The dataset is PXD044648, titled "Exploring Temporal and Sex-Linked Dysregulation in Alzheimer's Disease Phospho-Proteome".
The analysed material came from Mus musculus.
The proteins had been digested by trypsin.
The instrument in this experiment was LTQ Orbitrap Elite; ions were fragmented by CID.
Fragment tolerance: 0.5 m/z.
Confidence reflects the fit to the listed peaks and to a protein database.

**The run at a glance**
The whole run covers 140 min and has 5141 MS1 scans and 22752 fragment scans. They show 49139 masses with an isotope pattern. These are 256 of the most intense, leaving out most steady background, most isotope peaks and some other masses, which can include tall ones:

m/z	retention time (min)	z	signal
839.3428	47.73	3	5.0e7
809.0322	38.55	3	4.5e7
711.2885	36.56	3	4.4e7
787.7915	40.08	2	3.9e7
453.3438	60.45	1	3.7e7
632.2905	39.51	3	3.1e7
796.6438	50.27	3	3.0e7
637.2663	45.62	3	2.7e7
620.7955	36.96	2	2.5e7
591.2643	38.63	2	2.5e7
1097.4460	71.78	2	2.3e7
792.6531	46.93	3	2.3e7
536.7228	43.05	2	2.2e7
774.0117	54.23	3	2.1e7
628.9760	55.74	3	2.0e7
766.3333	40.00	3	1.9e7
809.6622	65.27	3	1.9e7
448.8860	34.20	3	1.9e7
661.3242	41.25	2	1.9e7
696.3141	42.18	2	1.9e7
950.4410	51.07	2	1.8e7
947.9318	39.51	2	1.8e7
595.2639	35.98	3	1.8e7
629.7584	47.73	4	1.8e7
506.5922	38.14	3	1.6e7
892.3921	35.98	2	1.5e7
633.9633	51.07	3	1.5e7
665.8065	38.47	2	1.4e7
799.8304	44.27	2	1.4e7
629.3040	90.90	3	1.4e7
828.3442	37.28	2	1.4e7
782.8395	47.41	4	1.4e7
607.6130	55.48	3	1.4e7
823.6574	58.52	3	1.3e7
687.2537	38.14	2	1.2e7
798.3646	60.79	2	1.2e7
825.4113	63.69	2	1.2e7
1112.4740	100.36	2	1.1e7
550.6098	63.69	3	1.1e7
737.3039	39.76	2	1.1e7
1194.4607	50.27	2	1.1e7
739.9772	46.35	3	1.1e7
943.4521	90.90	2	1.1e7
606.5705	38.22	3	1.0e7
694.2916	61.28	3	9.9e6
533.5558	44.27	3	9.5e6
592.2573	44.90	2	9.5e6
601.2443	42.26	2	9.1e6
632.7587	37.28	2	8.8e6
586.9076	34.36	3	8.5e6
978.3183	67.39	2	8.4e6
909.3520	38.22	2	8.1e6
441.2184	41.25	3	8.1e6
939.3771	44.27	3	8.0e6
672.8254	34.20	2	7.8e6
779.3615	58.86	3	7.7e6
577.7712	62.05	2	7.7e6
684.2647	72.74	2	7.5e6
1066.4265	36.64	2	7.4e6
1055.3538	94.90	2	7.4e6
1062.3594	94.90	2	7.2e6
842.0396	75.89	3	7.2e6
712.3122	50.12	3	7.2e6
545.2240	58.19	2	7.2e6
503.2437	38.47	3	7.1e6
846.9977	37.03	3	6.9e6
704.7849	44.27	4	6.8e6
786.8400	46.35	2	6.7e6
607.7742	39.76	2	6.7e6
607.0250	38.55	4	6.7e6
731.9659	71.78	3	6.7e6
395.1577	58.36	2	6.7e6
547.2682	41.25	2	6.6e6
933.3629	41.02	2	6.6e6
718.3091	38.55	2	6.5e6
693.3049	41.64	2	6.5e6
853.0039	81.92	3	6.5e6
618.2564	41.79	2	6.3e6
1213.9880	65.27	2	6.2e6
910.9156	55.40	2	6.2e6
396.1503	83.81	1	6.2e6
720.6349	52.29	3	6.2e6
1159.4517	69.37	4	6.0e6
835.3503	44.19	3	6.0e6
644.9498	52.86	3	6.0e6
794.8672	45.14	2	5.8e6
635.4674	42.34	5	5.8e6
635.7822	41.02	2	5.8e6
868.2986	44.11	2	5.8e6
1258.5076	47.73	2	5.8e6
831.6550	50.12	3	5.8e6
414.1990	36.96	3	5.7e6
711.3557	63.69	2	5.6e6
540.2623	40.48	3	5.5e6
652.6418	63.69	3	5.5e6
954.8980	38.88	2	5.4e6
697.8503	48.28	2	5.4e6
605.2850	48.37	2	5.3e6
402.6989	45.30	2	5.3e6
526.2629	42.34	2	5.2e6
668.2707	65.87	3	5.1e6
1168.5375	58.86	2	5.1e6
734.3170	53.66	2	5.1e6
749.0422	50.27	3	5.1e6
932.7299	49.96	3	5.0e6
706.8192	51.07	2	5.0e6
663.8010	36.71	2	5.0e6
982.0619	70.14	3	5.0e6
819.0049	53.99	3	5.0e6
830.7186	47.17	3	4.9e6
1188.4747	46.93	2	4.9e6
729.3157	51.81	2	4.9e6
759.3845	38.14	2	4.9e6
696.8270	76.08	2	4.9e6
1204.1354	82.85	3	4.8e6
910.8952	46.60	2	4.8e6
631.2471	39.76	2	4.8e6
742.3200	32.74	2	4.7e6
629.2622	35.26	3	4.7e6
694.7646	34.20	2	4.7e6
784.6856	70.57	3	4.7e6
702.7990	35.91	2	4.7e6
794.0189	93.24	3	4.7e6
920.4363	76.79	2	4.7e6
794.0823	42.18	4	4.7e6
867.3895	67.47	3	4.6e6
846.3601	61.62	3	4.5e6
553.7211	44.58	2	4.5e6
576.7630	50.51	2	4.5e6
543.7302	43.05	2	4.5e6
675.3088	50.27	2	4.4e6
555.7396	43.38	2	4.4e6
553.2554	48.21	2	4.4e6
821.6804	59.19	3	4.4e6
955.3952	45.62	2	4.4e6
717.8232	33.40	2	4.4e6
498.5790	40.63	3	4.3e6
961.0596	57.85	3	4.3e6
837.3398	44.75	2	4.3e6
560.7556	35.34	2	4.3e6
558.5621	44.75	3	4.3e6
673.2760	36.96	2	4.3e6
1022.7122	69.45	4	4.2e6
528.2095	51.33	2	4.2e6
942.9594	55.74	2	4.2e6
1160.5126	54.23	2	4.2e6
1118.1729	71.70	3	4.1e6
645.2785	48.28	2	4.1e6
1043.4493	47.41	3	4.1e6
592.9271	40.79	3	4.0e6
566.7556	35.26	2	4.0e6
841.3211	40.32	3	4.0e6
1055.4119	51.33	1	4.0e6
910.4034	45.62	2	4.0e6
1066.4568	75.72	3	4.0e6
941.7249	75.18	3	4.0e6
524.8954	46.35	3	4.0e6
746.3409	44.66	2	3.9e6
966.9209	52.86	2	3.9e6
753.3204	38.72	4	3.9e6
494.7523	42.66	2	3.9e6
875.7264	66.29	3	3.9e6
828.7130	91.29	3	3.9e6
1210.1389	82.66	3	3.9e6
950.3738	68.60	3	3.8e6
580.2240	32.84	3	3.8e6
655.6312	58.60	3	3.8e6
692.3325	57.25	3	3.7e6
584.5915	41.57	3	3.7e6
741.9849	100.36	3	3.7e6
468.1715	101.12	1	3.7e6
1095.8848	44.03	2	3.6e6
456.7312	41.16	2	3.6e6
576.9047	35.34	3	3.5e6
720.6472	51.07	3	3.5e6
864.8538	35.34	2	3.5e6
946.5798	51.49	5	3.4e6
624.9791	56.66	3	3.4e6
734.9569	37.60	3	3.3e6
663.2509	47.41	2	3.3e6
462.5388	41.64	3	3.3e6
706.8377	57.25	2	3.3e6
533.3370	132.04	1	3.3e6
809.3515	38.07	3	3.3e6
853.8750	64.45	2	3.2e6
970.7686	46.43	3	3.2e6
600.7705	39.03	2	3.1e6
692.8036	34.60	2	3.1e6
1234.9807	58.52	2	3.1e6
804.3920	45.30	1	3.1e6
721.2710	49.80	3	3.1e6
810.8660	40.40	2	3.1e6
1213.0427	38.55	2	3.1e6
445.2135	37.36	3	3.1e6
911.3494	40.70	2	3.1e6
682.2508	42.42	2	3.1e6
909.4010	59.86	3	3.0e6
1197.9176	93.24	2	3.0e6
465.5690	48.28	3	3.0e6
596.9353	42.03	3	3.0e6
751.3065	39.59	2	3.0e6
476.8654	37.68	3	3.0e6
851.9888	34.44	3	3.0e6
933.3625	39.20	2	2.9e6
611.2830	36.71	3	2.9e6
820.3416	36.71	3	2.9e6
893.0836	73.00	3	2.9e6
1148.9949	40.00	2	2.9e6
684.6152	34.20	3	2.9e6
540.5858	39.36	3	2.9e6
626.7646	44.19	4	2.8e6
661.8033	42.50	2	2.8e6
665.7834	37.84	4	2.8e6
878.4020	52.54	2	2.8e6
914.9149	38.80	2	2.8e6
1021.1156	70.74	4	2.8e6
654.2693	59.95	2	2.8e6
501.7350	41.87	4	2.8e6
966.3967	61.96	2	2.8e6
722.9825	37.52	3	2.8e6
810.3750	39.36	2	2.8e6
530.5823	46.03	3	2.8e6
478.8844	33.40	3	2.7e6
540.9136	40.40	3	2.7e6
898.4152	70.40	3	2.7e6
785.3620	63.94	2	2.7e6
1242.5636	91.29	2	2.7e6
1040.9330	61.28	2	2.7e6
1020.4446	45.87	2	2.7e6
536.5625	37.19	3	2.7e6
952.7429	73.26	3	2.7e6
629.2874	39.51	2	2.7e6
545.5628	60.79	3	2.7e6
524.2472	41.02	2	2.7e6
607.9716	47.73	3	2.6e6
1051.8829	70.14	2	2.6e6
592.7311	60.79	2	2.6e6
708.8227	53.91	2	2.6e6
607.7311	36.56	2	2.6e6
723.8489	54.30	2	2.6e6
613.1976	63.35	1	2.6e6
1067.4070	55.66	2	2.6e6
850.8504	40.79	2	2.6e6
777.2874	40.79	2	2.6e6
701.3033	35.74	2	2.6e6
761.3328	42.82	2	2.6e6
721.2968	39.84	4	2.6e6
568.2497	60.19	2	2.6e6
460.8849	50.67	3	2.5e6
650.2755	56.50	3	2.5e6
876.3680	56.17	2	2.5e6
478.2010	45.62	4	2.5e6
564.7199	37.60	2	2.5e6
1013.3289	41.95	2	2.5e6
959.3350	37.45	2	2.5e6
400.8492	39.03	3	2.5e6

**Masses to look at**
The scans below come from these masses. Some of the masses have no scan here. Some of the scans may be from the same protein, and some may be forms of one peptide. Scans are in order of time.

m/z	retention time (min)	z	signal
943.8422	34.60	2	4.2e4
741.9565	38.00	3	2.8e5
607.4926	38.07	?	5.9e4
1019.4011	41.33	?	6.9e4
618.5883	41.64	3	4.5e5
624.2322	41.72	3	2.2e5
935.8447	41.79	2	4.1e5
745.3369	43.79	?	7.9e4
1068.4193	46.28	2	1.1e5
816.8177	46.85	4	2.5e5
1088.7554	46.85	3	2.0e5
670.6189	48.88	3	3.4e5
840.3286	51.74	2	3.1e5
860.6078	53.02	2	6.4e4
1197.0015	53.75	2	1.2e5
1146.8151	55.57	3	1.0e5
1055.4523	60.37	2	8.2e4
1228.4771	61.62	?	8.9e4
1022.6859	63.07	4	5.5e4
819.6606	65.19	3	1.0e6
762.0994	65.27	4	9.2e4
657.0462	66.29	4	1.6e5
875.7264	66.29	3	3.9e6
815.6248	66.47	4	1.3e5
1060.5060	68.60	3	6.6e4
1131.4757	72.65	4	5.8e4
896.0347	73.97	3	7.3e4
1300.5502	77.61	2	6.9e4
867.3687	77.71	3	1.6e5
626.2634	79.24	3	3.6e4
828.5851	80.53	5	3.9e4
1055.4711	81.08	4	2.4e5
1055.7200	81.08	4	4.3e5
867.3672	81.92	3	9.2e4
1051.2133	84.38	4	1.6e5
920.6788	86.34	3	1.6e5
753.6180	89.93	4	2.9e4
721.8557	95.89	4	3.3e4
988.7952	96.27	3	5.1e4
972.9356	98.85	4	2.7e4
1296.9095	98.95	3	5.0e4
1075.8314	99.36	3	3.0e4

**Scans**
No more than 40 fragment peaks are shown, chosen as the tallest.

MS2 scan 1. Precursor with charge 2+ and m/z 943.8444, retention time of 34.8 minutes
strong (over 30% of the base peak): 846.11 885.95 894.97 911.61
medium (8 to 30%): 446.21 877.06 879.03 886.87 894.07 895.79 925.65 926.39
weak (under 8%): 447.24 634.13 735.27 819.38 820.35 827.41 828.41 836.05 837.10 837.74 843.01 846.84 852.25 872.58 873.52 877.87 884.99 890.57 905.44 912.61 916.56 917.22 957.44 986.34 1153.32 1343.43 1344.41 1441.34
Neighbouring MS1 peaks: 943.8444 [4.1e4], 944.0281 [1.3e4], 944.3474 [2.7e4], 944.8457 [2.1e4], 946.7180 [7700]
Explained peaks:
446.21  y4
819.38  y7
986.34  y8
1153.32  y9
735.27  y12++
836.05  y14++
1441.34  b12
1343.43  b12-H3PO4
894.97  parent-H3PO4++
447.24  y4 M+1
1344.41  b12-H3PO4 M+1
Proposed sequence: SENSSTQS[Phospho]S[Phospho]PEM[Oxidation]PTTK
Conf.: uncertain
Alternatives: SENSS[Phospho]TQSS[Phospho]PEM[Oxidation]PTTK [outside chance]; SENSST[Phospho]QSS[Phospho]PEM[Oxidation]PTTK [outside chance]
Localization is not certain.
From: Rap1 GTPase-activating protein 1 (Rap1gap, A2ALS5), if the peptide is right

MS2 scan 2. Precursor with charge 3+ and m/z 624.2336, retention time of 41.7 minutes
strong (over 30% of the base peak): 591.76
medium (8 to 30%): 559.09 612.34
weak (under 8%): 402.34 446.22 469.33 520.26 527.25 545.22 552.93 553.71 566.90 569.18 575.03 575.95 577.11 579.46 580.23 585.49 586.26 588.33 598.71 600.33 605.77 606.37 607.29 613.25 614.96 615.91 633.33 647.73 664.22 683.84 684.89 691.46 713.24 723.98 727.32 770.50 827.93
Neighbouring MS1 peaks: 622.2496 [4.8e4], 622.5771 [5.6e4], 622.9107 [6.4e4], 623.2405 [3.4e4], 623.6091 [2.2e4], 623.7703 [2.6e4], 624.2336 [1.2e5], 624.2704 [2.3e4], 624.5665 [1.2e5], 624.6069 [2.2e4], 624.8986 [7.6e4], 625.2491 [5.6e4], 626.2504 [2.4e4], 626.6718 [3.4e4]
Explained peaks:
446.22  y4
569.18  y9++
683.84  y11++
727.32  y12++
606.37  b6
647.73  b11++
559.09  y5-H2O
591.76  parent-H3PO4+++
607.29  b6 M+1
Proposed sequence: SENSSTQS[Phospho]S[Phospho]PEMPTTK
Conf.: secure
Alternatives: none
From: Rap1 GTPase-activating protein 1 (Rap1gap, A2ALS5)

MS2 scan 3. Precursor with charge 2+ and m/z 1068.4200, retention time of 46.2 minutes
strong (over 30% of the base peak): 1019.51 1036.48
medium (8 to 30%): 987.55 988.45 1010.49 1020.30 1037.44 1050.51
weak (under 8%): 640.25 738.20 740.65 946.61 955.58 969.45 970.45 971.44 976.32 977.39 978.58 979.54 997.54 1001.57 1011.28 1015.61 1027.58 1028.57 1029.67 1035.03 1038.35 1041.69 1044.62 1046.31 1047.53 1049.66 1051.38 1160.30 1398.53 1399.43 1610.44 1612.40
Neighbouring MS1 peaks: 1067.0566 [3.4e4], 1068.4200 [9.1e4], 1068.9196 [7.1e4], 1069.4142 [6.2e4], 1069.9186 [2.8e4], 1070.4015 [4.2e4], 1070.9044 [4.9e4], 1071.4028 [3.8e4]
Explained peaks:
976.32  y7
1398.53  y11
738.20  b6
997.54  b9
1160.30  b10
1612.40  b13
640.25  b6-H3PO4
1019.51  parent-H3PO4++
1399.43  y11 M+1
Proposed sequence: TTRS[Phospho]PDTSAYC[Carbamidomethyl]YETM[Oxidation]EK
Conf.: favoured
Alternatives: TT[Phospho]RSPDTSAYC[Carbamidomethyl]YETM[Oxidation]EK [outside chance]; T[Phospho]TRSPDTSAYC[Carbamidomethyl]YETM[Oxidation]EK [outside chance]
Localization is not certain.
From: Microtubule-associated protein 1B (Map1b, P14873)

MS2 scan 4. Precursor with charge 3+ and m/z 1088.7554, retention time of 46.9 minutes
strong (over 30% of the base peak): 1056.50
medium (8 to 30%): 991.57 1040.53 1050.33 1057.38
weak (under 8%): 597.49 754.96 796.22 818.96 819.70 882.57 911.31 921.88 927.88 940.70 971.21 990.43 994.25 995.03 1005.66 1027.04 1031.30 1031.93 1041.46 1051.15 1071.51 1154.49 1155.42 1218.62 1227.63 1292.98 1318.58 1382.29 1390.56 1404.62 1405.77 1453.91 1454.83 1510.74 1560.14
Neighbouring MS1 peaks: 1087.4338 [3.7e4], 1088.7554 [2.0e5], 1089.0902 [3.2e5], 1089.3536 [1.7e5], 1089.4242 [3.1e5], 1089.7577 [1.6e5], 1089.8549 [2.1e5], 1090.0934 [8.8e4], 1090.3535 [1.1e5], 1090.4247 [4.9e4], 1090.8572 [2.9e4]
Explained peaks:
597.49  y10++
754.96  y13++
1005.66  y17++
1040.53  b27+++
1218.62  y21-H2O++
971.21  b9-H3PO4
1404.62  b25-H3PO4++
1510.74  b27-H3PO4++
1056.50  parent-H3PO4+++
Proposed sequence: GEAEQS[Phospho]EEEGEEEDKAEDAREEGYEPDK
Conf.: probable
Alternatives: none
From: Microtubule-associated protein 1B (Map1b, P14873)

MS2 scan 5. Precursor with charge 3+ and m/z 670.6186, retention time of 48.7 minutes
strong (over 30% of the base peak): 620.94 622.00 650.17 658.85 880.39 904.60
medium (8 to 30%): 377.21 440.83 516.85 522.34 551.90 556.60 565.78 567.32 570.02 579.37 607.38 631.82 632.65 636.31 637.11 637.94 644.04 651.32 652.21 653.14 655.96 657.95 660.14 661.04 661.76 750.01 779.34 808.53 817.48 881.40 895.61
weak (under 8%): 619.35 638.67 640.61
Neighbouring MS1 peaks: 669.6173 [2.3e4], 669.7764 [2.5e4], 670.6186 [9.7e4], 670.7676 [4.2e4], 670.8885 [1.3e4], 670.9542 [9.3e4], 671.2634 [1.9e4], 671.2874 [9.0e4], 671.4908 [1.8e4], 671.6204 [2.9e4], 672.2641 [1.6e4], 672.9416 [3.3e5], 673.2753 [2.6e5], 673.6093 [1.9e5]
Explained peaks:
377.21  y3
619.35  y5
779.34  y6
880.39  y7
440.83  y7++
522.34  y8++
579.37  y10++
750.01  y13++
904.60  y15++
565.78  b10++
817.48  b14++
640.61  b6-H3PO4
516.85  b10-H3PO4++
567.32  b11-H3PO4++
607.38  b11-H2O++
637.11  y11++ or y16+++
881.40  y7 M+1
Proposed sequence: TTKT[Phospho]PEDGGYTC[Carbamidomethyl]EITEK
Conf.: favoured
Alternatives: TT[Phospho]KTPEDGGYTC[Carbamidomethyl]EITEK [outside chance]; T[Phospho]TKTPEDGGYTC[Carbamidomethyl]EITEK [outside chance]
Localization is not certain.
From: a variant or close relative of Microtubule-associated protein 1B (Map1b, P14873)

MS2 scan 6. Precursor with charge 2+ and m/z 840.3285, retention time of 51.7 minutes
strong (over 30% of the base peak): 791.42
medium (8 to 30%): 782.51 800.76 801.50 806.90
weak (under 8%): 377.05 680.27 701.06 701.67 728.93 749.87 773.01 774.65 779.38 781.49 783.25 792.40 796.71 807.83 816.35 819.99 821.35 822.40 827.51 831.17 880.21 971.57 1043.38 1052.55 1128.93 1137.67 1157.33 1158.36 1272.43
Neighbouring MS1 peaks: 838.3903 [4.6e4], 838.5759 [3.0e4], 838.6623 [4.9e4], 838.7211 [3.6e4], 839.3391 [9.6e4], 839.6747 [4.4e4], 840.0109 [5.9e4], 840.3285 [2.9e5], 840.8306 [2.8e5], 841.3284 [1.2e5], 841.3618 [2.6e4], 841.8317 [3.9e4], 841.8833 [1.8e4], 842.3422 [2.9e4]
Explained peaks:
880.21  y7
1157.33  y10
701.06  y12++
749.87  y13++
791.42  parent-H3PO4++
1158.36  y10 M+1
Proposed sequence: T[Phospho]PEDGGYTC[Carbamidomethyl]EITEK
Conf.: secure
Alternatives: none
From: Microtubule-associated protein 1B (Map1b, P14873)

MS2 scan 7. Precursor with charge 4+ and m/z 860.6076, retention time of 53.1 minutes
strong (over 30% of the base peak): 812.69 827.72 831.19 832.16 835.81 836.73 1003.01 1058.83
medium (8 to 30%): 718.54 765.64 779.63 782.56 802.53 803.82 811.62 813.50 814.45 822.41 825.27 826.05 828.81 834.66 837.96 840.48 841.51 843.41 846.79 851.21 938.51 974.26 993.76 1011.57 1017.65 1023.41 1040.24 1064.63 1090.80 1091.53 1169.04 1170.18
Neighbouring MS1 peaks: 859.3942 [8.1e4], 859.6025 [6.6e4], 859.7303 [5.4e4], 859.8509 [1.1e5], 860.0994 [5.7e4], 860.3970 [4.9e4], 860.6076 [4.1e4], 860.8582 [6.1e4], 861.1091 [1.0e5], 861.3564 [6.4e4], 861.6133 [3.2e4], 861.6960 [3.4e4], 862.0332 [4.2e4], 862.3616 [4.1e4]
Explained peaks: no ion series assigned
Proposed sequence: no peptide assigned

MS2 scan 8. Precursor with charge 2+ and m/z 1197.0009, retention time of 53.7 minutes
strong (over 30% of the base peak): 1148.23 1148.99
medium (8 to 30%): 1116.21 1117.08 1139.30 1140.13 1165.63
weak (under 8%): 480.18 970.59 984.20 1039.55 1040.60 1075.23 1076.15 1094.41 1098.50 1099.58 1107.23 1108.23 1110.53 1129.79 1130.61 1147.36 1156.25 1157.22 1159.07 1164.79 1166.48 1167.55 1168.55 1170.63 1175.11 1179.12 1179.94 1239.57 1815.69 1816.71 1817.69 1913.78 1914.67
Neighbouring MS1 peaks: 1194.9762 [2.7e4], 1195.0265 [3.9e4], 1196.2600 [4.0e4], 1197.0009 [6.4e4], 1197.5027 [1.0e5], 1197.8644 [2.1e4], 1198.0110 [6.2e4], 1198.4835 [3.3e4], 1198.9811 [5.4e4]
Explained peaks:
480.18  y3
1913.78  b17
1039.55  b9-H3PO4
1167.55  b10-H3PO4
1815.69  b17-H3PO4
1148.23  parent-H3PO4++
1040.60  b9-H3PO4 M+1
1168.55  b10-H3PO4 M+1
1816.71  b17-H3PO4 M+1
1914.67  b17 M+1
Proposed sequence: IAELEEERS[Phospho]QGSTSNSDWM[Oxidation]K
Conf.: outside chance
Alternatives: IAELEEERSQGS[Phospho]TSNSDWM[Oxidation]K [outside chance]; IAELEEERSQGSTS[Phospho]NSDWM[Oxidation]K [outside chance]; IAELEEERSQGSTSNS[Phospho]DWM[Oxidation]K [outside chance]
Localization is not certain.
From: Microtubule-associated protein 1B (Map1b, P14873), if the peptide is right

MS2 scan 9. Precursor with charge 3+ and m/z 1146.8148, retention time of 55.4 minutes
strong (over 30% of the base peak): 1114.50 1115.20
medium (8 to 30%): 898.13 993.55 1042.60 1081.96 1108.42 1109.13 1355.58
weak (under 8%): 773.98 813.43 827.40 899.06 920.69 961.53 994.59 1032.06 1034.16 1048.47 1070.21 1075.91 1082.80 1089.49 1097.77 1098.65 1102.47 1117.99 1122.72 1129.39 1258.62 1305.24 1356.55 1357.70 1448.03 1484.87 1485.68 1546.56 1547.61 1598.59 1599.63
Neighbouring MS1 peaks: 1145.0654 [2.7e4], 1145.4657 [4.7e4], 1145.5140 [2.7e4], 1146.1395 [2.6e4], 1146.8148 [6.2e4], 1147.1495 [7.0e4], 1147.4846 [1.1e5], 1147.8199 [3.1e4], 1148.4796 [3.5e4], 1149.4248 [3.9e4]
Explained peaks:
813.43  y7
1258.62  y11
1355.58  y12
1598.59  y14
898.13  y16++
1042.60  b17++
827.40  b7-H3PO4
1546.56  b13-H3PO4
773.98  b13-H3PO4++
993.55  b17-H3PO4++
1081.96  b18-H2O++
1114.50  parent-H3PO4+++
1356.55  y12 M+1
1547.61  b13-H3PO4 M+1
1599.63  y14 M+1
Proposed sequence: T[Phospho]EDERITNHEDGS[Phospho]PVNEPNETTPLTEPEK
Conf.: uncertain
Alternatives: TEDERIT[Phospho]NHEDGS[Phospho]PVNEPNETTPLTEPEK [outside chance]
Localization is not certain.
From: Neural cell adhesion molecule 2 (Ncam2, O35136)

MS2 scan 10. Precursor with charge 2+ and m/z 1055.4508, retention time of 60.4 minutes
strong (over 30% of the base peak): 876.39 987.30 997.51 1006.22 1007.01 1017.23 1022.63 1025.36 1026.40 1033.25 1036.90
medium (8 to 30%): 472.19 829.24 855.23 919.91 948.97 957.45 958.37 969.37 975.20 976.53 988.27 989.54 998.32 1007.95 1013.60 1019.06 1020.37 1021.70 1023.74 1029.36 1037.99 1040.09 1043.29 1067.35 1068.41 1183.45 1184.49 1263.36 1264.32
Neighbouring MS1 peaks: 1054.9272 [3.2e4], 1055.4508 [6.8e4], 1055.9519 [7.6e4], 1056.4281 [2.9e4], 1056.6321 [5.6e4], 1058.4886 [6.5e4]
Explained peaks:
472.19  y4
855.23  y7
1067.35  y9
1263.36  y11
876.39  y15++
919.91  y16++
976.53  y17++
1043.29  b10
969.37  y9-H3PO4
829.24  b8-H2O
1025.36  b10-H2O
1006.22  parent-H3PO4++
1264.32  y11 M+1
Proposed sequence: ASLSPM[Oxidation]DEPVPDSES[Phospho]PVEK
Conf.: favoured
Alternatives: ASLSPM[Oxidation]DEPVPDS[Phospho]ESPVEK [outside chance]
Localization is not certain.
From: Microtubule-associated protein 1B (Map1b, P14873)

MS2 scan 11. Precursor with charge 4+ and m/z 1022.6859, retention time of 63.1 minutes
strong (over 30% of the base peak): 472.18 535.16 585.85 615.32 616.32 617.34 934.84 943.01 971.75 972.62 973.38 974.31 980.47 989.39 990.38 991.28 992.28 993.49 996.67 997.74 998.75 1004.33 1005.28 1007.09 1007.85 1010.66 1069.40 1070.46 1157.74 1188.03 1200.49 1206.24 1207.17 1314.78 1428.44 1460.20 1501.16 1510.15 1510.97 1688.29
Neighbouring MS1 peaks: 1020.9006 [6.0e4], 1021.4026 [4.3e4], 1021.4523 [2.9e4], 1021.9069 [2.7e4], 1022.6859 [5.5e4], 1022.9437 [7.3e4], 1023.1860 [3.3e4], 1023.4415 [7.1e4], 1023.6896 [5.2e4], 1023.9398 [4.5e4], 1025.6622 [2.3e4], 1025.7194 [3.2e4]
Explained peaks:
472.18  y4
1069.40  y9
980.47  y17++
1510.15  b28++
1070.46  y9 M+1
Proposed sequence: ETEVSKGSAES[Phospho]PDEGITTTEGEGEC[Carbamidomethyl]EQTPEELEPVEK
Conf.: outside chance
Alternatives: ETEVS[Phospho]KGSAESPDEGITTTEGEGEC[Carbamidomethyl]EQTPEELEPVEK [outside chance]; ETEVSKGS[Phospho]AESPDEGITTTEGEGEC[Carbamidomethyl]EQTPEELEPVEK [outside chance]
Localization is not certain.
From: Microtubule-associated protein 1B (Map1b, P14873), if the peptide is right

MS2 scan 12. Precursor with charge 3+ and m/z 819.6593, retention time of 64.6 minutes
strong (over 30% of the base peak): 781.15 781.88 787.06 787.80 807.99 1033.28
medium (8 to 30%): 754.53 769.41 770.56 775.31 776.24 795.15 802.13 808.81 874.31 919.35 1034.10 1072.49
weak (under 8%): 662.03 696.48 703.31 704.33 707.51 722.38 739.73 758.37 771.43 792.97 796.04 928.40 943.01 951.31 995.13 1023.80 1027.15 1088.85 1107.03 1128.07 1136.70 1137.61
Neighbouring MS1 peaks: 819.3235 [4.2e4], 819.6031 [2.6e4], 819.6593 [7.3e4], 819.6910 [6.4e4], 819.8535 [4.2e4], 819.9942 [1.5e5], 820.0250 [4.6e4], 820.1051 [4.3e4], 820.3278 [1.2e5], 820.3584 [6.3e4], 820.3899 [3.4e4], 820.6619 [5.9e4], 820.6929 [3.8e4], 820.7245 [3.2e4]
Explained peaks:
951.31  y15++
1072.49  y17++
1107.03  b19-H3PO4++
787.06  parent-H3PO4+++
Proposed sequence: IAELEEERSQGSTS[Phospho]NS[Phospho]DWMK
Conf.: outside chance
Alternatives: IAELEEERS[Phospho]QGSTSNS[Phospho]DWMK [outside chance]; IAELEEERSQGS[Phospho]TSNS[Phospho]DWMK [outside chance]; IAELEEERS[Phospho]QGSTS[Phospho]NSDWMK [outside chance]
Localization is not certain.
From: Microtubule-associated protein 1B (Map1b, P14873), if the peptide is right

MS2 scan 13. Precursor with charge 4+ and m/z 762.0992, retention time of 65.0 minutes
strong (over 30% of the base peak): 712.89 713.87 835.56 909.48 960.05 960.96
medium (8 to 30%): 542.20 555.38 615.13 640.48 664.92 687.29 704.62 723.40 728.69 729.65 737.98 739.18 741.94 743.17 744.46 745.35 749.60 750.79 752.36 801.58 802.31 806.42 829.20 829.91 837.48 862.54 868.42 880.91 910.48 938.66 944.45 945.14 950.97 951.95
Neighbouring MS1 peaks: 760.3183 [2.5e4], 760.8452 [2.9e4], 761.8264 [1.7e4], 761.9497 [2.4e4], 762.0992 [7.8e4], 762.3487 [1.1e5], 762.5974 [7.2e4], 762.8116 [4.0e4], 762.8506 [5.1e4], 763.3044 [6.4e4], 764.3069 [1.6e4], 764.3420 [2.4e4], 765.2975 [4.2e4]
Explained peaks:
837.48  y14++
880.91  y15++
909.48  y16++
960.05  y17++
835.56  y23+++
542.20  b5
750.79  b16++
737.98  parent-H3PO4++++
Proposed sequence: TLEVVSPSQSVTGSAGHTPYYQS[Phospho]PTDEK
Conf.: uncertain
Alternatives: TLEVVSPSQSVTGSAGHTPYY[Phospho]QSPTDEK [outside chance]; TLEVVSPSQSVTGSAGHT[Phospho]PYYQSPTDEK [outside chance]; TLEVVSPSQSVTGSAGHTPY[Phospho]YQSPTDEK [outside chance]
Localization is not certain.
From: Microtubule-associated protein 1B (Map1b, P14873), if the peptide is right

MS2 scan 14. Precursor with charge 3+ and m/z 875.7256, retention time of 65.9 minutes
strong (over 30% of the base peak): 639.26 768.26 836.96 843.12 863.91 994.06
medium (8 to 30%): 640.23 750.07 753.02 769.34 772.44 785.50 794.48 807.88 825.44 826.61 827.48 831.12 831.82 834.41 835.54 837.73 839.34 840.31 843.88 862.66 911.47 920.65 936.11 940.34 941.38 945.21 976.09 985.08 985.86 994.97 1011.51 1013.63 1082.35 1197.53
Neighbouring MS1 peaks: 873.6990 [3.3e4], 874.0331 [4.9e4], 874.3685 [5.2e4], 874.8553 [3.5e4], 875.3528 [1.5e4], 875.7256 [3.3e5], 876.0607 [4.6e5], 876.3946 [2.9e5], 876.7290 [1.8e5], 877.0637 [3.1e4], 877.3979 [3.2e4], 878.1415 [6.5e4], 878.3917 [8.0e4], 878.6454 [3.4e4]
Explained peaks:
639.26  y5
768.26  y6
839.34  y7
940.34  y8
1011.51  y9
1082.35  y10
1197.53  y11
753.02  y14++
772.44  b15++
807.88  b16++
994.06  b20++
794.48  b17-H3PO4++
834.41  b17-H2O++
945.21  b20-H3PO4++
843.12  parent-H3PO4+++
640.23  y5 M+1
769.34  y6 M+1
840.31  y7 M+1
941.38  y8 M+1
Proposed sequence: ETAAAHQASSS[Phospho]PPIDAATAEPYGFR
Conf.: uncertain
Alternatives: ETAAAHQASS[Phospho]SPPIDAATAEPYGFR [outside chance]; ETAAAHQAS[Phospho]SSPPIDAATAEPYGFR [outside chance]; ET[Phospho]AAAHQASSSPPIDAATAEPYGFR [outside chance]
Localization is not certain.
From: Microtubule-associated protein 1B (Map1b, P14873)

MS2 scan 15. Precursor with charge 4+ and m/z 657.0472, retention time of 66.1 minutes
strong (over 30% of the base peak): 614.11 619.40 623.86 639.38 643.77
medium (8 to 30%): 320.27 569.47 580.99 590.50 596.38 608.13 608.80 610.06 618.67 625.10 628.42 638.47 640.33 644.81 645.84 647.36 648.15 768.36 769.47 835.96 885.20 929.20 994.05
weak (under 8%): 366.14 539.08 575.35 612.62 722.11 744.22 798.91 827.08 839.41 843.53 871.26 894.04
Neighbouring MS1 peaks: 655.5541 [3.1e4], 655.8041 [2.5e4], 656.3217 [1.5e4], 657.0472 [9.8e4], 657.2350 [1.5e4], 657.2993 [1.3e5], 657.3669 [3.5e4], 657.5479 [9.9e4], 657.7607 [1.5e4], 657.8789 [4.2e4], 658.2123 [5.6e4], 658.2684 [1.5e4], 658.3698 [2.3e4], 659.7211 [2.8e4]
Explained peaks:
639.38  y5
320.27  y5++
768.36  y6
839.41  y7
610.06  b12++
843.53  b17++
894.04  b18++
929.20  b19++
994.05  b20++
640.33  y5 M+1
769.47  y6 M+1
Proposed sequence: ETAAAHQASSS[Phospho]PPIDAATAEPYGFR
Conf.: uncertain
Alternatives: ETAAAHQAS[Phospho]SSPPIDAATAEPYGFR [outside chance]; ETAAAHQASS[Phospho]SPPIDAATAEPYGFR [outside chance]; ET[Phospho]AAAHQASSSPPIDAATAEPYGFR [outside chance]
Localization is not certain.
From: Microtubule-associated protein 1B (Map1b, P14873)

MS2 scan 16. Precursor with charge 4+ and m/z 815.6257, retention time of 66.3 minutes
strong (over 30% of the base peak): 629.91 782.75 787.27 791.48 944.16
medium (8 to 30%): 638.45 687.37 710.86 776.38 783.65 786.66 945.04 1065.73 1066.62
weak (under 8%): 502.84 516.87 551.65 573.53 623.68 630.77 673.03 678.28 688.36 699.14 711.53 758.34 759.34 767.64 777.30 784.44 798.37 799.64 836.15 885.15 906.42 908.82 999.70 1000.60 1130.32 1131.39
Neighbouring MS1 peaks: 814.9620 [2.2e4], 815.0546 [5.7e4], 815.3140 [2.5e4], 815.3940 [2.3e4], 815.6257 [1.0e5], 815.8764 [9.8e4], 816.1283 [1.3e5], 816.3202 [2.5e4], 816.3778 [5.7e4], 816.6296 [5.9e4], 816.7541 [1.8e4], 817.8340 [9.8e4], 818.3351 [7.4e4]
Explained peaks:
944.16  y16++
629.91  y16+++
1065.73  y18++
710.86  y18+++
776.38  y20+++
1130.32  b10
638.45  b12-H3PO4++
791.48  parent-H3PO4++++
1131.39  b10 M+1
Proposed sequence: ITNHEDGS[Phospho]PVNEPNETT[Phospho]PLTEPEKLPLK
Conf.: outside chance
Alternatives: ITNHEDGS[Phospho]PVNEPNETTPLT[Phospho]EPEKLPLK [outside chance]; ITNHEDGS[Phospho]PVNEPNET[Phospho]TPLTEPEKLPLK [outside chance]
Localization is not certain.
From: Neural cell adhesion molecule 2 (Ncam2, O35136), if the peptide is right

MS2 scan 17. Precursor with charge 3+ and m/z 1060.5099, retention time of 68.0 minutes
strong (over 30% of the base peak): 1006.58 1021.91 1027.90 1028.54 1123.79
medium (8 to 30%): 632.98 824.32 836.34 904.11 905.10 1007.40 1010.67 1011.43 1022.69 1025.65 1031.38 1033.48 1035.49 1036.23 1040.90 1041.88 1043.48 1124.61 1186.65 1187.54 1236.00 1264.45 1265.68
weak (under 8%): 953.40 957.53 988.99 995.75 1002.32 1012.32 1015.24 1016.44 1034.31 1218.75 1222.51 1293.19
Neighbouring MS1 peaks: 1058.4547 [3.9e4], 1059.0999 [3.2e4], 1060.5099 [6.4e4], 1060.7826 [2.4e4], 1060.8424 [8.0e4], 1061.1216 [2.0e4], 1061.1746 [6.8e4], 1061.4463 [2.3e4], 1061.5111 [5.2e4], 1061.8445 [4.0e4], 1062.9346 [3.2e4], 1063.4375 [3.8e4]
Explained peaks:
824.32  y7
953.40  y8
1264.45  y11
632.98  y11++
1025.65  y18++
1123.79  y20++
1236.00  y22++
1293.19  y23++
988.99  y26+++
1031.38  b9
1006.58  b18++
1186.65  y22-H3PO4++
836.34  b8-H3PO4
904.11  y16++ or b24+++
1027.90  parent-H3PO4+++
Proposed sequence: ITNHEDGS[Phospho]PVNEPNETTPLTEPEKLPLK
Conf.: probable
Alternatives: none
From: Neural cell adhesion molecule 2 (Ncam2, O35136)

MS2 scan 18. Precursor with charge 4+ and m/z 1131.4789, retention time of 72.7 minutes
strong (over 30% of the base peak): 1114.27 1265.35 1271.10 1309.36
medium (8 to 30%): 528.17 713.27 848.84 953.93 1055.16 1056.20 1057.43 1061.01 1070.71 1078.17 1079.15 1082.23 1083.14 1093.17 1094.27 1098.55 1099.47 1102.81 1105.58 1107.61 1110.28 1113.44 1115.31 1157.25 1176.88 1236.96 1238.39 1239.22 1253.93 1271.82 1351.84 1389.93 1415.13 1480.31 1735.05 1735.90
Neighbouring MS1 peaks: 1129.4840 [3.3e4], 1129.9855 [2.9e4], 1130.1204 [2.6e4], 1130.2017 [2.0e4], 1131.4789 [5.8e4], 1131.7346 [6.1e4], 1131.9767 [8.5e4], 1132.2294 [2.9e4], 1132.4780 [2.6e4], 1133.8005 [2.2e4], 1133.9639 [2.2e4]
Explained peaks:
1055.16  y8
528.17  y8++
848.84  y13++
1265.35  y20++
1480.31  y24++
1271.10  y32+++
1309.36  y33+++
713.27  b7
1735.05  b31++
1078.17  y18-H3PO4++
1056.20  y8 M+1
Proposed sequence: AAVEDINPADDPNNQGEDEFEEAEQVREENLPEES[Phospho]EEQK
Conf.: probable
Alternatives: none
From: Golgi integral membrane protein 4 (Golim4, Q8BXA1)

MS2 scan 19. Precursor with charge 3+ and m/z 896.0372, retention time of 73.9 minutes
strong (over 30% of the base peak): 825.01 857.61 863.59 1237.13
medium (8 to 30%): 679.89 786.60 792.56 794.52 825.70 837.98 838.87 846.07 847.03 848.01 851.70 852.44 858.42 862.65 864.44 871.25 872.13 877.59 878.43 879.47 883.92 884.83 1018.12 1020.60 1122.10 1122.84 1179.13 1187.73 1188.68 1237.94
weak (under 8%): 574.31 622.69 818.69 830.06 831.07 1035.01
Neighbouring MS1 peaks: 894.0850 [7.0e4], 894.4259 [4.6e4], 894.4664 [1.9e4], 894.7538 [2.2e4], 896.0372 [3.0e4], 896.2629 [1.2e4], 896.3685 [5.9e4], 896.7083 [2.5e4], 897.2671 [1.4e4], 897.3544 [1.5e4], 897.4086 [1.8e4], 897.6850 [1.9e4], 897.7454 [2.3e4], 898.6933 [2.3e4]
Explained peaks:
878.43  y6
1035.01  y17++
1122.10  y19++
1237.13  y21++
825.01  y21+++
863.59  parent-H3PO4+++
879.47  y6 M+1
Proposed sequence: NVTESSS[Phospho]FSGGDNPHVLYS[Phospho]PEFR
Conf.: outside chance
Alternatives: NVTESSSFS[Phospho]GGDNPHVLYS[Phospho]PEFR [outside chance]; NVTES[Phospho]SS[Phospho]FSGGDNPHVLYSPEFR [outside chance]; NVTES[Phospho]SSFSGGDNPHVLYS[Phospho]PEFR [outside chance]
Localization is not certain.
From: Myelin-associated glycoprotein (Mag, P20917), if the peptide is right

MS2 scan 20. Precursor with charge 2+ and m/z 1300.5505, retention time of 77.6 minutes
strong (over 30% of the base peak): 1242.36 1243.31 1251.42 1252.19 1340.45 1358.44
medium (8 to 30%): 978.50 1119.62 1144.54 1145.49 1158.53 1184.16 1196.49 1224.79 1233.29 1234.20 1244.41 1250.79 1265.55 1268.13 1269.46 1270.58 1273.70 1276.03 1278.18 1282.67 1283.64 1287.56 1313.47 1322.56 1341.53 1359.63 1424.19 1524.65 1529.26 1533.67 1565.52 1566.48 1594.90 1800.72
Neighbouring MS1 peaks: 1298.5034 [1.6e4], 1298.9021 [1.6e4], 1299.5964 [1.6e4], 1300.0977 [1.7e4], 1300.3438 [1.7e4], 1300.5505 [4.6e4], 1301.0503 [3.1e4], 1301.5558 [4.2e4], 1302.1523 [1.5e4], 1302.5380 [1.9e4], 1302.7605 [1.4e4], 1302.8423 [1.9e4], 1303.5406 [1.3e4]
Explained peaks:
978.50  y9
1242.36  y11
1313.47  y12
1158.53  b11
1287.56  b12
1358.44  b13
1144.54  y11-H3PO4
1269.46  b12-H2O
1340.45  b13-H2O
1524.65  b15-H3PO4
1800.72  b17-H2O
1119.62  b22-H3PO4++
1251.42  parent-H3PO4++
1243.31  y11 M+1
1270.58  b12-H2O M+1
1341.53  b13-H2O M+1
1359.63  b13 M+1
Proposed sequence: EKEPAEGNESSEAPS[Phospho]PVNAMNSFV
Conf.: probable
Alternatives: none
From: Neuronal cell adhesion molecule (Nrcam, Q810U4)

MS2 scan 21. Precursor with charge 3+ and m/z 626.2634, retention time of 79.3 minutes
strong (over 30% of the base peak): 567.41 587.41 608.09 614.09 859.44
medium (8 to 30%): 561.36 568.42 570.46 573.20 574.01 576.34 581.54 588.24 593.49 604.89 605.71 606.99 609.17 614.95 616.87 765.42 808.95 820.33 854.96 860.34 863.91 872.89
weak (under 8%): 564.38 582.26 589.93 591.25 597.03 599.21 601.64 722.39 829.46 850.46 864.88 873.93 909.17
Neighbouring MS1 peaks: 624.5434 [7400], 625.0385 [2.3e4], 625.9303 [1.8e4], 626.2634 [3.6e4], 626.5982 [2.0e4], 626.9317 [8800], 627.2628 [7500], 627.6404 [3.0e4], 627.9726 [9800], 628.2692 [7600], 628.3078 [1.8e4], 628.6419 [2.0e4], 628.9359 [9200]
Explained peaks: no ion series assigned
Proposed sequence: not identified

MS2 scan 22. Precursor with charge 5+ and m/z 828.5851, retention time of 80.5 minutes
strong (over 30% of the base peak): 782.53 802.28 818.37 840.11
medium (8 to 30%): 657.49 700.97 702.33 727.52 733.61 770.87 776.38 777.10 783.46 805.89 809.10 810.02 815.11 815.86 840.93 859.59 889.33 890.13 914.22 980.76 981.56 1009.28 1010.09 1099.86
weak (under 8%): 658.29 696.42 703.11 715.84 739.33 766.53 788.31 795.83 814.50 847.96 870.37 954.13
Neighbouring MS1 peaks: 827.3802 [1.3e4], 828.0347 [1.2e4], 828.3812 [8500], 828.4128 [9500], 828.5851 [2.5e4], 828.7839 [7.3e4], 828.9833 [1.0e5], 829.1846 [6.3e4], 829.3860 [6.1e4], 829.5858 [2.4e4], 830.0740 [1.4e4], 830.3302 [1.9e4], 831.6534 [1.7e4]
Explained peaks:
657.49  y12++
700.97  y13++
782.53  y14++
840.11  y15++
954.13  y17++
802.28  y22+++
1099.86  y31+++
809.10  parent-H3PO4^5
Proposed sequence: QS[Phospho]PDHPTLGASVLHITENGPTEVDYSPSDIQDSSLSHK
Conf.: uncertain
Alternatives: QSPDHPTLGAS[Phospho]VLHITENGPTEVDYSPSDIQDSSLSHK [outside chance]; QSPDHPTLGASVLHIT[Phospho]ENGPTEVDYSPSDIQDSSLSHK [outside chance]; QSPDHPTLGASVLHITENGPT[Phospho]EVDYSPSDIQDSSLSHK [outside chance]
Localization is not certain.
From: Microtubule-associated protein 1B (Map1b, P14873), if the peptide is right

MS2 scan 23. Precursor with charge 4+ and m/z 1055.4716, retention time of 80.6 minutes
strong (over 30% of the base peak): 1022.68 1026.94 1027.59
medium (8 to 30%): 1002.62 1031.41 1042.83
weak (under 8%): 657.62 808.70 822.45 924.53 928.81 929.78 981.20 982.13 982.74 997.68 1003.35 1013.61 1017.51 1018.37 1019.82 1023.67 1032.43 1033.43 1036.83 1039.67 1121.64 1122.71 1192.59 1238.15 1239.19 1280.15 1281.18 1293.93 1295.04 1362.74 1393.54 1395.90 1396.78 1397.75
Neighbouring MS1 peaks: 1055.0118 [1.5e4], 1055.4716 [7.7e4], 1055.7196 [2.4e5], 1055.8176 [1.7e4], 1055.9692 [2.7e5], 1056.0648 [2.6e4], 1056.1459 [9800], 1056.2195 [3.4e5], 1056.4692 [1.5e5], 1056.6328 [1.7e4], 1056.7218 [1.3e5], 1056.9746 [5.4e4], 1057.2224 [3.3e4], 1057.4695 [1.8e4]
Explained peaks:
1121.64  y20++
1017.51  b20-H3PO4++
1031.41  parent-H3PO4++++
Proposed sequence: QS[Phospho]PDHPTLGASVLHITENGPTEVDYS[Phospho]PSDIQDSSLSHK
Conf.: outside chance
Alternatives: QS[Phospho]PDHPTLGASVLHITENGPTEVDYSPSDIQDSSLS[Phospho]HK [outside chance]; QS[Phospho]PDHPTLGASVLHITENGPTEVDYSPSDIQDSS[Phospho]LSHK [outside chance]; QS[Phospho]PDHPTLGASVLHITENGPTEVDYSPSDIQDS[Phospho]SLSHK [outside chance]
Localization is not certain.
From: Microtubule-associated protein 1B (Map1b, P14873), if the peptide is right

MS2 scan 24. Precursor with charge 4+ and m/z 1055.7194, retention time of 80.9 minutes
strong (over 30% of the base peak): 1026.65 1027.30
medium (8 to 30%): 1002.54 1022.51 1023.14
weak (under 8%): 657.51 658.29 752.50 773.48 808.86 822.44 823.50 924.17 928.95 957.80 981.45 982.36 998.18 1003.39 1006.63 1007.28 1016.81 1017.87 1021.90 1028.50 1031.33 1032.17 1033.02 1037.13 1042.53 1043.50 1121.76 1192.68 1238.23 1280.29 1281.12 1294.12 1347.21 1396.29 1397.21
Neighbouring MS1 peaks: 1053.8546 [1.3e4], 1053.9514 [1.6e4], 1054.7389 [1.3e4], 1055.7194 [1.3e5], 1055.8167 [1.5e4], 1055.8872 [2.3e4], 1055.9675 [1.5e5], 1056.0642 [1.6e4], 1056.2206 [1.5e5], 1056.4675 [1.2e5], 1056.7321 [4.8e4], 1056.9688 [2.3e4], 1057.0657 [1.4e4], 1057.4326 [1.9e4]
Explained peaks:
1121.76  y20++
Proposed sequence: QS[Phospho]PDHPTLGASVLHITENGPTEVDYS[Phospho]PSDIQDSSLSHK isolated at M+1
Conf.: uncertain
Alternatives: QSPDHPTLGAS[Phospho]VLHITENGPTEVDYS[Phospho]PSDIQDSSLSHK isolated at M+1 [outside chance]; QS[Phospho]PDHPTLGASVLHITENGPTEVDYSPS[Phospho]DIQDSSLSHK isolated at M+1 [outside chance]
Localization is not certain.
From: Microtubule-associated protein 1B (Map1b, P14873), if the peptide is right

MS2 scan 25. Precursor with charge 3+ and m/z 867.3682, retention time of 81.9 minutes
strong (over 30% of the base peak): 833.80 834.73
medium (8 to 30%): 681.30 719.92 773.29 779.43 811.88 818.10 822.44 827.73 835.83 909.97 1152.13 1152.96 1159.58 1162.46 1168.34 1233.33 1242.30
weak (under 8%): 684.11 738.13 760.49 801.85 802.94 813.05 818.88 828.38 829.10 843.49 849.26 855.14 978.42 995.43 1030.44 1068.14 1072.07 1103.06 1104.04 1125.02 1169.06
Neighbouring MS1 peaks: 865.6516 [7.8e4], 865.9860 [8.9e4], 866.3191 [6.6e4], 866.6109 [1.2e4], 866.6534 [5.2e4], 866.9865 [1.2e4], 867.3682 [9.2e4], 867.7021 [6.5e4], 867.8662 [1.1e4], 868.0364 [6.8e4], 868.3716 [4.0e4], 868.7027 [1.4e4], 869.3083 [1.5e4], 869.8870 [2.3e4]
Explained peaks:
978.42  y9
1162.46  y11
1233.33  y12
855.14  b8
719.92  b13++
811.88  b15++
909.97  b17++
1125.02  b21++
1168.34  b22++
1242.30  b23++
Proposed sequence: EKEPAEGNESS[Phospho]EAPSPVNAMNSFV
Conf.: uncertain
Alternatives: EKEPAEGNES[Phospho]SEAPSPVNAMNSFV [uncertain]; EKEPAEGNESSEAPS[Phospho]PVNAMNSFV [outside chance]
Localization is not certain.
From: Neuronal cell adhesion molecule (Nrcam, Q810U4)

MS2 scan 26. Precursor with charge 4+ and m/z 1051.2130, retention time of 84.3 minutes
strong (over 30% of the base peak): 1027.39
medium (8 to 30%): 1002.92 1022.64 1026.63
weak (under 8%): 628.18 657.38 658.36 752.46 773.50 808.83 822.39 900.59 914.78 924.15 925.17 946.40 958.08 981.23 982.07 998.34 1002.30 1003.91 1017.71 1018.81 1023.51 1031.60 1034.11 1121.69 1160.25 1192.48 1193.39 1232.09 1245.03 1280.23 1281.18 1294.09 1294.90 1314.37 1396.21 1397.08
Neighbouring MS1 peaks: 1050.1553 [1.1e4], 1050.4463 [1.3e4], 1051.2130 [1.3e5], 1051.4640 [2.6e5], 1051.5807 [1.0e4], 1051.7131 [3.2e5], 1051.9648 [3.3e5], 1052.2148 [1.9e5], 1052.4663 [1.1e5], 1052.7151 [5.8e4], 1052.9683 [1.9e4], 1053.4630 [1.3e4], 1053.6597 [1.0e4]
Explained peaks:
1121.69  y20++
628.18  b5
1280.23  b24++
1396.21  b26-H3PO4++
1026.63  parent-H3PO4++++
Proposed sequence: [Gln->pyro-Glu]-QS[Phospho]PDHPTLGASVLHITENGPTEVDYS[Phospho]PSDIQDSSLSHK
Conf.: uncertain
Alternatives: none
From: Microtubule-associated protein 1B (Map1b, P14873), if the peptide is right

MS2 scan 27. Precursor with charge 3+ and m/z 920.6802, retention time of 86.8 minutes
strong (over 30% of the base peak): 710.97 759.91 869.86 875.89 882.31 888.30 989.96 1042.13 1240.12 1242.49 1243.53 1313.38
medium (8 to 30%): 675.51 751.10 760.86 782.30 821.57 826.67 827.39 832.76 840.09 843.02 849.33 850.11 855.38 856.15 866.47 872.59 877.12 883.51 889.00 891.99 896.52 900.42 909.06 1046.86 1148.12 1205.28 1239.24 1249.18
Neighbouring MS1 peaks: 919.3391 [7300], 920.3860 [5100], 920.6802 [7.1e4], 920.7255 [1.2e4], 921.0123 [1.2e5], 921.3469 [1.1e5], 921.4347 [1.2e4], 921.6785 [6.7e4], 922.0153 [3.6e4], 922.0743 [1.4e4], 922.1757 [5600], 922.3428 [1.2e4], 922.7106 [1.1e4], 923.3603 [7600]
Explained peaks:
782.30  y7
1242.49  y11
855.38  b8
759.91  b13++
891.99  b15++
989.96  b17++
1046.86  b18++
1148.12  b20++
1205.28  b21++
675.51  b12-H3PO4++
710.97  b13-H3PO4++
843.02  b15-H3PO4++
827.39  a8
888.30  parent-H3PO4+++
1243.53  y11 M+1
Proposed sequence: EKEPAEGNES[Phospho]S[Phospho]EAPS[Phospho]PVNAMNSFV
Conf.: favoured
Alternatives: none
From: Neuronal cell adhesion molecule (Nrcam, Q810U4), if the peptide is right

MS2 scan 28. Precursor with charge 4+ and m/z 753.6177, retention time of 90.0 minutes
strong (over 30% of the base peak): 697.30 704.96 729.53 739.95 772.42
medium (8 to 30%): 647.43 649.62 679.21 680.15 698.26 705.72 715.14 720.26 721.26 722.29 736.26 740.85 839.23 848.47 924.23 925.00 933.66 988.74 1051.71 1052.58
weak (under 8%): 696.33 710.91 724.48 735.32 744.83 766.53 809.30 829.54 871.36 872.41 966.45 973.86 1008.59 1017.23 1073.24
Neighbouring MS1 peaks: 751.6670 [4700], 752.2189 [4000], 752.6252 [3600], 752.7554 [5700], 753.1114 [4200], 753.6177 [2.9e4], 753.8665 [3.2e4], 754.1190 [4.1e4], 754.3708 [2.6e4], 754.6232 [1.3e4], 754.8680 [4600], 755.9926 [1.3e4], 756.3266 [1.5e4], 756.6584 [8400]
Explained peaks:
697.30  b7
1017.23  y19-H3PO4++
729.53  parent-H3PO4++++
698.26  b7 M+1
Proposed sequence: GTQLPTVSPS[Phospho]PPVMIPTVPHTEYIEGSP
Conf.: outside chance
Alternatives: GTQLPTVS[Phospho]PSPPVMIPTVPHTEYIEGSP [outside chance]; GTQLPTVSPSPPVMIPTVPHTEYIEGS[Phospho]P [outside chance]
Localization is not certain.
From: Microtubule-associated protein 6 (Map6, Q7TSJ2), if the peptide is right

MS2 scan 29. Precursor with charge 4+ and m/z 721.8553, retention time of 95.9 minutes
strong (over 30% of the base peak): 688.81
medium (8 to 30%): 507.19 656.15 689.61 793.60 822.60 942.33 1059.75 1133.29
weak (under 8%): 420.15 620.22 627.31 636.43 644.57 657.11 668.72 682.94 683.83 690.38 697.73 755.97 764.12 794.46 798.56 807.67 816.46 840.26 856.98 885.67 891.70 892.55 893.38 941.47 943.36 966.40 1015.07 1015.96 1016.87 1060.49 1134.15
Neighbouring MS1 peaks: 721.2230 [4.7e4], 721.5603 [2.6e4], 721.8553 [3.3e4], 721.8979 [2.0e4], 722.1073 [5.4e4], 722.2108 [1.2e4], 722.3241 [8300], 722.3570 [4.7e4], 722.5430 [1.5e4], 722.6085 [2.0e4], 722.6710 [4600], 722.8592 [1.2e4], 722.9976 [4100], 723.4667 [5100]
Explained peaks:
420.15  y4
507.19  y5
620.22  y6
656.15  b12++
764.12  b14++
1059.75  b19++
1133.29  b20++
Proposed sequence: VLSPLRS[Phospho]PPLLGSESPYEDFLSADSK
Conf.: uncertain
Alternatives: VLS[Phospho]PLRSPPLLGSESPYEDFLSADSK [uncertain]; VLSPLRSPPLLGSES[Phospho]PYEDFLSADSK [outside chance]
Localization is not certain.
From: Microtubule-associated protein 1B (Map1b, P14873)

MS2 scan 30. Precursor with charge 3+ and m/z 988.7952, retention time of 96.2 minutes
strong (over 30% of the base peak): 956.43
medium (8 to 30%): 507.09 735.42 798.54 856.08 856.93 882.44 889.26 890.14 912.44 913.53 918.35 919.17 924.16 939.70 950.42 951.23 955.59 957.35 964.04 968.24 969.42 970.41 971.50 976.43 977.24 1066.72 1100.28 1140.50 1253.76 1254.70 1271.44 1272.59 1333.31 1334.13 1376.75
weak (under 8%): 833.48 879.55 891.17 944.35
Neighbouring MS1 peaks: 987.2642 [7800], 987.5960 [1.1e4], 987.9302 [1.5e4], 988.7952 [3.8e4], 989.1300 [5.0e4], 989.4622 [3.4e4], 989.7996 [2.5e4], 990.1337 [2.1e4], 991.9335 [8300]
Explained peaks:
507.09  y5
882.44  y8
1271.44  y11
969.42  y17++
1066.72  y19++
1333.31  y23++
889.26  y23+++
1376.75  y24++
918.35  y24+++
833.48  b7
1140.50  b10
1253.76  b11
798.54  b15-H3PO4++
735.42  b7-H3PO4 or y13-H3PO4++
956.43  parent-H3PO4+++
1254.70  b11 M+1
1272.59  y11 M+1
Proposed sequence: VLSPLRS[Phospho]PPLLGSES[Phospho]PYEDFLSADSK
Conf.: uncertain
Alternatives: VLS[Phospho]PLRSPPLLGSES[Phospho]PYEDFLSADSK [outside chance]; VLSPLRS[Phospho]PPLLGS[Phospho]ESPYEDFLSADSK [outside chance]; VLS[Phospho]PLRSPPLLGS[Phospho]ESPYEDFLSADSK [outside chance]
Localization is not certain.
From: Microtubule-associated protein 1B (Map1b, P14873)

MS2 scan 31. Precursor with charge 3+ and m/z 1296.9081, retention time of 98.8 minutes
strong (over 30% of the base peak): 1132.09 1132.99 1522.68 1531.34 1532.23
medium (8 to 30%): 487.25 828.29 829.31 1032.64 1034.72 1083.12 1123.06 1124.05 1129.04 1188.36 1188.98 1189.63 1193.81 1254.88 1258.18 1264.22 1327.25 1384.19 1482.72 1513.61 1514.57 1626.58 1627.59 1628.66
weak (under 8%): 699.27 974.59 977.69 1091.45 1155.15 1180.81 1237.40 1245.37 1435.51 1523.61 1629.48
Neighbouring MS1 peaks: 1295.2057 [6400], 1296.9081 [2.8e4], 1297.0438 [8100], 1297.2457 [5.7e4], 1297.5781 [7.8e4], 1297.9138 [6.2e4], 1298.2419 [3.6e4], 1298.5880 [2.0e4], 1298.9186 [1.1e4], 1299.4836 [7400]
Explained peaks:
487.25  y5
699.27  y7
977.69  y18++
1132.09  y21++
1188.98  y22++
1245.37  y23++
1482.72  y27++
1531.34  y28++
828.29  b7
1237.40  b11
1513.61  b13
1626.58  b14
1435.51  y13-H2O
1034.72  y20-H3PO4++
1123.06  y21-H2O++
1083.12  y21-H3PO4++ or y20++
1522.68  y28-NH3++ or y28-H2O++
1264.22  parent-H3PO4+++
1514.57  b13 M+1
1627.59  b14 M+1
Proposed sequence: ESGLDYYPPSQYLLPVLEQDGAENTQDS[Phospho]PDGPASR
Conf.: probable
Alternatives: none
From: E3 ubiquitin-protein ligase LRSAM1 (Lrsam1, Q80ZI6)

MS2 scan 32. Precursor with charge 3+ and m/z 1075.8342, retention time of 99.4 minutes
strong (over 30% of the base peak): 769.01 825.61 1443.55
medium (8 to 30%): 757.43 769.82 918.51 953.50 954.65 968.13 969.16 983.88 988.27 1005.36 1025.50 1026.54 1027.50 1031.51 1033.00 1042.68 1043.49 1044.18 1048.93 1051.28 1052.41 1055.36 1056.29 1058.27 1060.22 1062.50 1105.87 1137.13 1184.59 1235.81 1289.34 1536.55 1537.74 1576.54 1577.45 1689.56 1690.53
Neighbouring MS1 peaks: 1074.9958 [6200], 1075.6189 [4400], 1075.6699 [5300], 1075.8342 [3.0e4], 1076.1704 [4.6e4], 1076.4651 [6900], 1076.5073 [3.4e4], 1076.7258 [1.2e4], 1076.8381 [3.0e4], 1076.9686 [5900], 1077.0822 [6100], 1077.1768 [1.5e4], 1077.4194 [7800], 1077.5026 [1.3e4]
Explained peaks:
757.43  y8
953.50  y10
1536.55  y17
769.01  y17++
825.61  y18++
969.16  y21++
1025.50  y22++
1105.87  y23++
1289.34  b10
1576.54  b13
1689.56  b14
1137.13  b21++
1052.41  b20-H3PO4++
988.27  a8
954.65  y10 M+1
1537.74  y17 M+1
1577.45  b13 M+1
1690.53  b14 M+1
Proposed sequence: NYS[Phospho]PTEMIC[Carbamidomethyl]ISSLLPEGGDGAPVTANGGLPK
Conf.: uncertain
Alternatives: NYSPT[Phospho]EMIC[Carbamidomethyl]ISSLLPEGGDGAPVTANGGLPK [outside chance]
Localization is not certain.
From: P-selectin glycoprotein ligand 1 (Selplg, Q62170), if the peptide is right

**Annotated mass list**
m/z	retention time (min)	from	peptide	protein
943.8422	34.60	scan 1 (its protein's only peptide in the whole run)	SENSSTQS[Phospho]S[Phospho]PEM[Oxidation]PTTK (uncertain)	Rap1gap, if the peptide is right (rests on one peptide)
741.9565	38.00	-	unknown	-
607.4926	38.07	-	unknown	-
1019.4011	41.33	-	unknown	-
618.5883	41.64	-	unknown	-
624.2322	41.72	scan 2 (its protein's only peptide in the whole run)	SENSSTQS[Phospho]S[Phospho]PEMPTTK	Rap1gap (rests on one peptide)
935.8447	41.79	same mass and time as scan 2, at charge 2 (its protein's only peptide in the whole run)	SENSSTQS[Phospho]S[Phospho]PEMPTTK	Rap1gap (rests on one peptide)
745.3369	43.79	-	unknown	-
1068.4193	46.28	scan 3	TTRS[Phospho]PDTSAYC[Carbamidomethyl]YETM[Oxidation]EK (site uncertain)	Map1b
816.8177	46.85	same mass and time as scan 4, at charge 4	GEAEQS[Phospho]EEEGEEEDKAEDAREEGYEPDK	Map1b
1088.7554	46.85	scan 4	GEAEQS[Phospho]EEEGEEEDKAEDAREEGYEPDK	Map1b
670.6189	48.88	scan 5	TTKT[Phospho]PEDGGYTC[Carbamidomethyl]EITEK (site uncertain)	a variant or close relative of Map1b
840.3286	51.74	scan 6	T[Phospho]PEDGGYTC[Carbamidomethyl]EITEK	Map1b
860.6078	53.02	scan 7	unknown	-
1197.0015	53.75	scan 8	IAELEEERS[Phospho]QGSTSNSDWM[Oxidation]K (only a guess)	Map1b, if the peptide is right
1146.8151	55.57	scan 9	T[Phospho]EDERITNHEDGS[Phospho]PVNEPNETTPLTEPEK (site uncertain)	Ncam2
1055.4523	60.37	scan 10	ASLSPM[Oxidation]DEPVPDSES[Phospho]PVEK (site uncertain)	Map1b
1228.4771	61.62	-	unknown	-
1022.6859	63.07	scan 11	ETEVSKGSAES[Phospho]PDEGITTTEGEGEC[Carbamidomethyl]EQTPEELEPVEK (only a guess)	Map1b, if the peptide is right
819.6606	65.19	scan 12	IAELEEERSQGSTS[Phospho]NS[Phospho]DWMK (only a guess)	Map1b, if the peptide is right
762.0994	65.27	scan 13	TLEVVSPSQSVTGSAGHTPYYQS[Phospho]PTDEK (uncertain)	Map1b, if the peptide is right
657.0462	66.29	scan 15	ETAAAHQASSS[Phospho]PPIDAATAEPYGFR (site uncertain)	Map1b
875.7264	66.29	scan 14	ETAAAHQASSS[Phospho]PPIDAATAEPYGFR (site uncertain)	Map1b
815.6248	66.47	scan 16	ITNHEDGS[Phospho]PVNEPNETT[Phospho]PLTEPEKLPLK (only a guess)	Ncam2, if the peptide is right
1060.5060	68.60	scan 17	ITNHEDGS[Phospho]PVNEPNETTPLTEPEKLPLK	Ncam2
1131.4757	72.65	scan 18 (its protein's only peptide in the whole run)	AAVEDINPADDPNNQGEDEFEEAEQVREENLPEES[Phospho]EEQK	Golim4 (rests on one peptide)
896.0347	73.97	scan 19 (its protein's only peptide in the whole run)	NVTESSS[Phospho]FSGGDNPHVLYS[Phospho]PEFR (only a guess)	Mag, if the peptide is right (rests on one peptide)
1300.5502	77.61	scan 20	EKEPAEGNESSEAPS[Phospho]PVNAMNSFV	Nrcam
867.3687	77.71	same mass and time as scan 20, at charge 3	EKEPAEGNESSEAPS[Phospho]PVNAMNSFV	Nrcam
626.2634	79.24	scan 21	unknown	-
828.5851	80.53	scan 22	QS[Phospho]PDHPTLGASVLHITENGPTEVDYSPSDIQDSSLSHK (only a guess)	Map1b, if the peptide is right
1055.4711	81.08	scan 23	QS[Phospho]PDHPTLGASVLHITENGPTEVDYS[Phospho]PSDIQDSSLSHK (only a guess)	Map1b, if the peptide is right
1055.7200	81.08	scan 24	QS[Phospho]PDHPTLGASVLHITENGPTEVDYS[Phospho]PSDIQDSSLSHK isolated at M+1 (only a guess)	Map1b, if the peptide is right
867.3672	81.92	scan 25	EKEPAEGNESS[Phospho]EAPSPVNAMNSFV (site uncertain)	Nrcam
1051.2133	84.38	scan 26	[Gln->pyro-Glu]-QS[Phospho]PDHPTLGASVLHITENGPTEVDYS[Phospho]PSDIQDSSLSHK (uncertain)	Map1b, if the peptide is right
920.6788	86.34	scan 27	EKEPAEGNES[Phospho]S[Phospho]EAPS[Phospho]PVNAMNSFV (uncertain)	Nrcam, if the peptide is right
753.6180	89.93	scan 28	GTQLPTVSPS[Phospho]PPVMIPTVPHTEYIEGSP (only a guess)	Map6, if the peptide is right
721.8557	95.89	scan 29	VLSPLRS[Phospho]PPLLGSESPYEDFLSADSK (site uncertain)	Map1b
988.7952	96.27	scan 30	VLSPLRS[Phospho]PPLLGSES[Phospho]PYEDFLSADSK (site uncertain)	Map1b
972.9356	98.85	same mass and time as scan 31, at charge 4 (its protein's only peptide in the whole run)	ESGLDYYPPSQYLLPVLEQDGAENTQDS[Phospho]PDGPASR	Lrsam1 (rests on one peptide)
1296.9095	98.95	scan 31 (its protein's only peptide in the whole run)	ESGLDYYPPSQYLLPVLEQDGAENTQDS[Phospho]PDGPASR	Lrsam1 (rests on one peptide)
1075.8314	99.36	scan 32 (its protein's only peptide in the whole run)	NYS[Phospho]PTEMIC[Carbamidomethyl]ISSLLPEGGDGAPVTANGGLPK (uncertain)	Selplg, if the peptide is right (rests on one peptide)

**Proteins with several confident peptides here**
- Scans 3, 4, 5, 6, 10, 14, 15, 29 and 30: 7 peptides of Microtubule-associated protein 1B (Map1b, P14873) or of its close relatives. Scans 8, 11, 12, 13, 22, 23, 24 and 26 may belong here too.
- Scans 9 and 17: 2 peptides of Neural cell adhesion molecule 2 (Ncam2, O35136). These scans cover residues 774-806 of its 837 residues. Scan 16 may belong here too.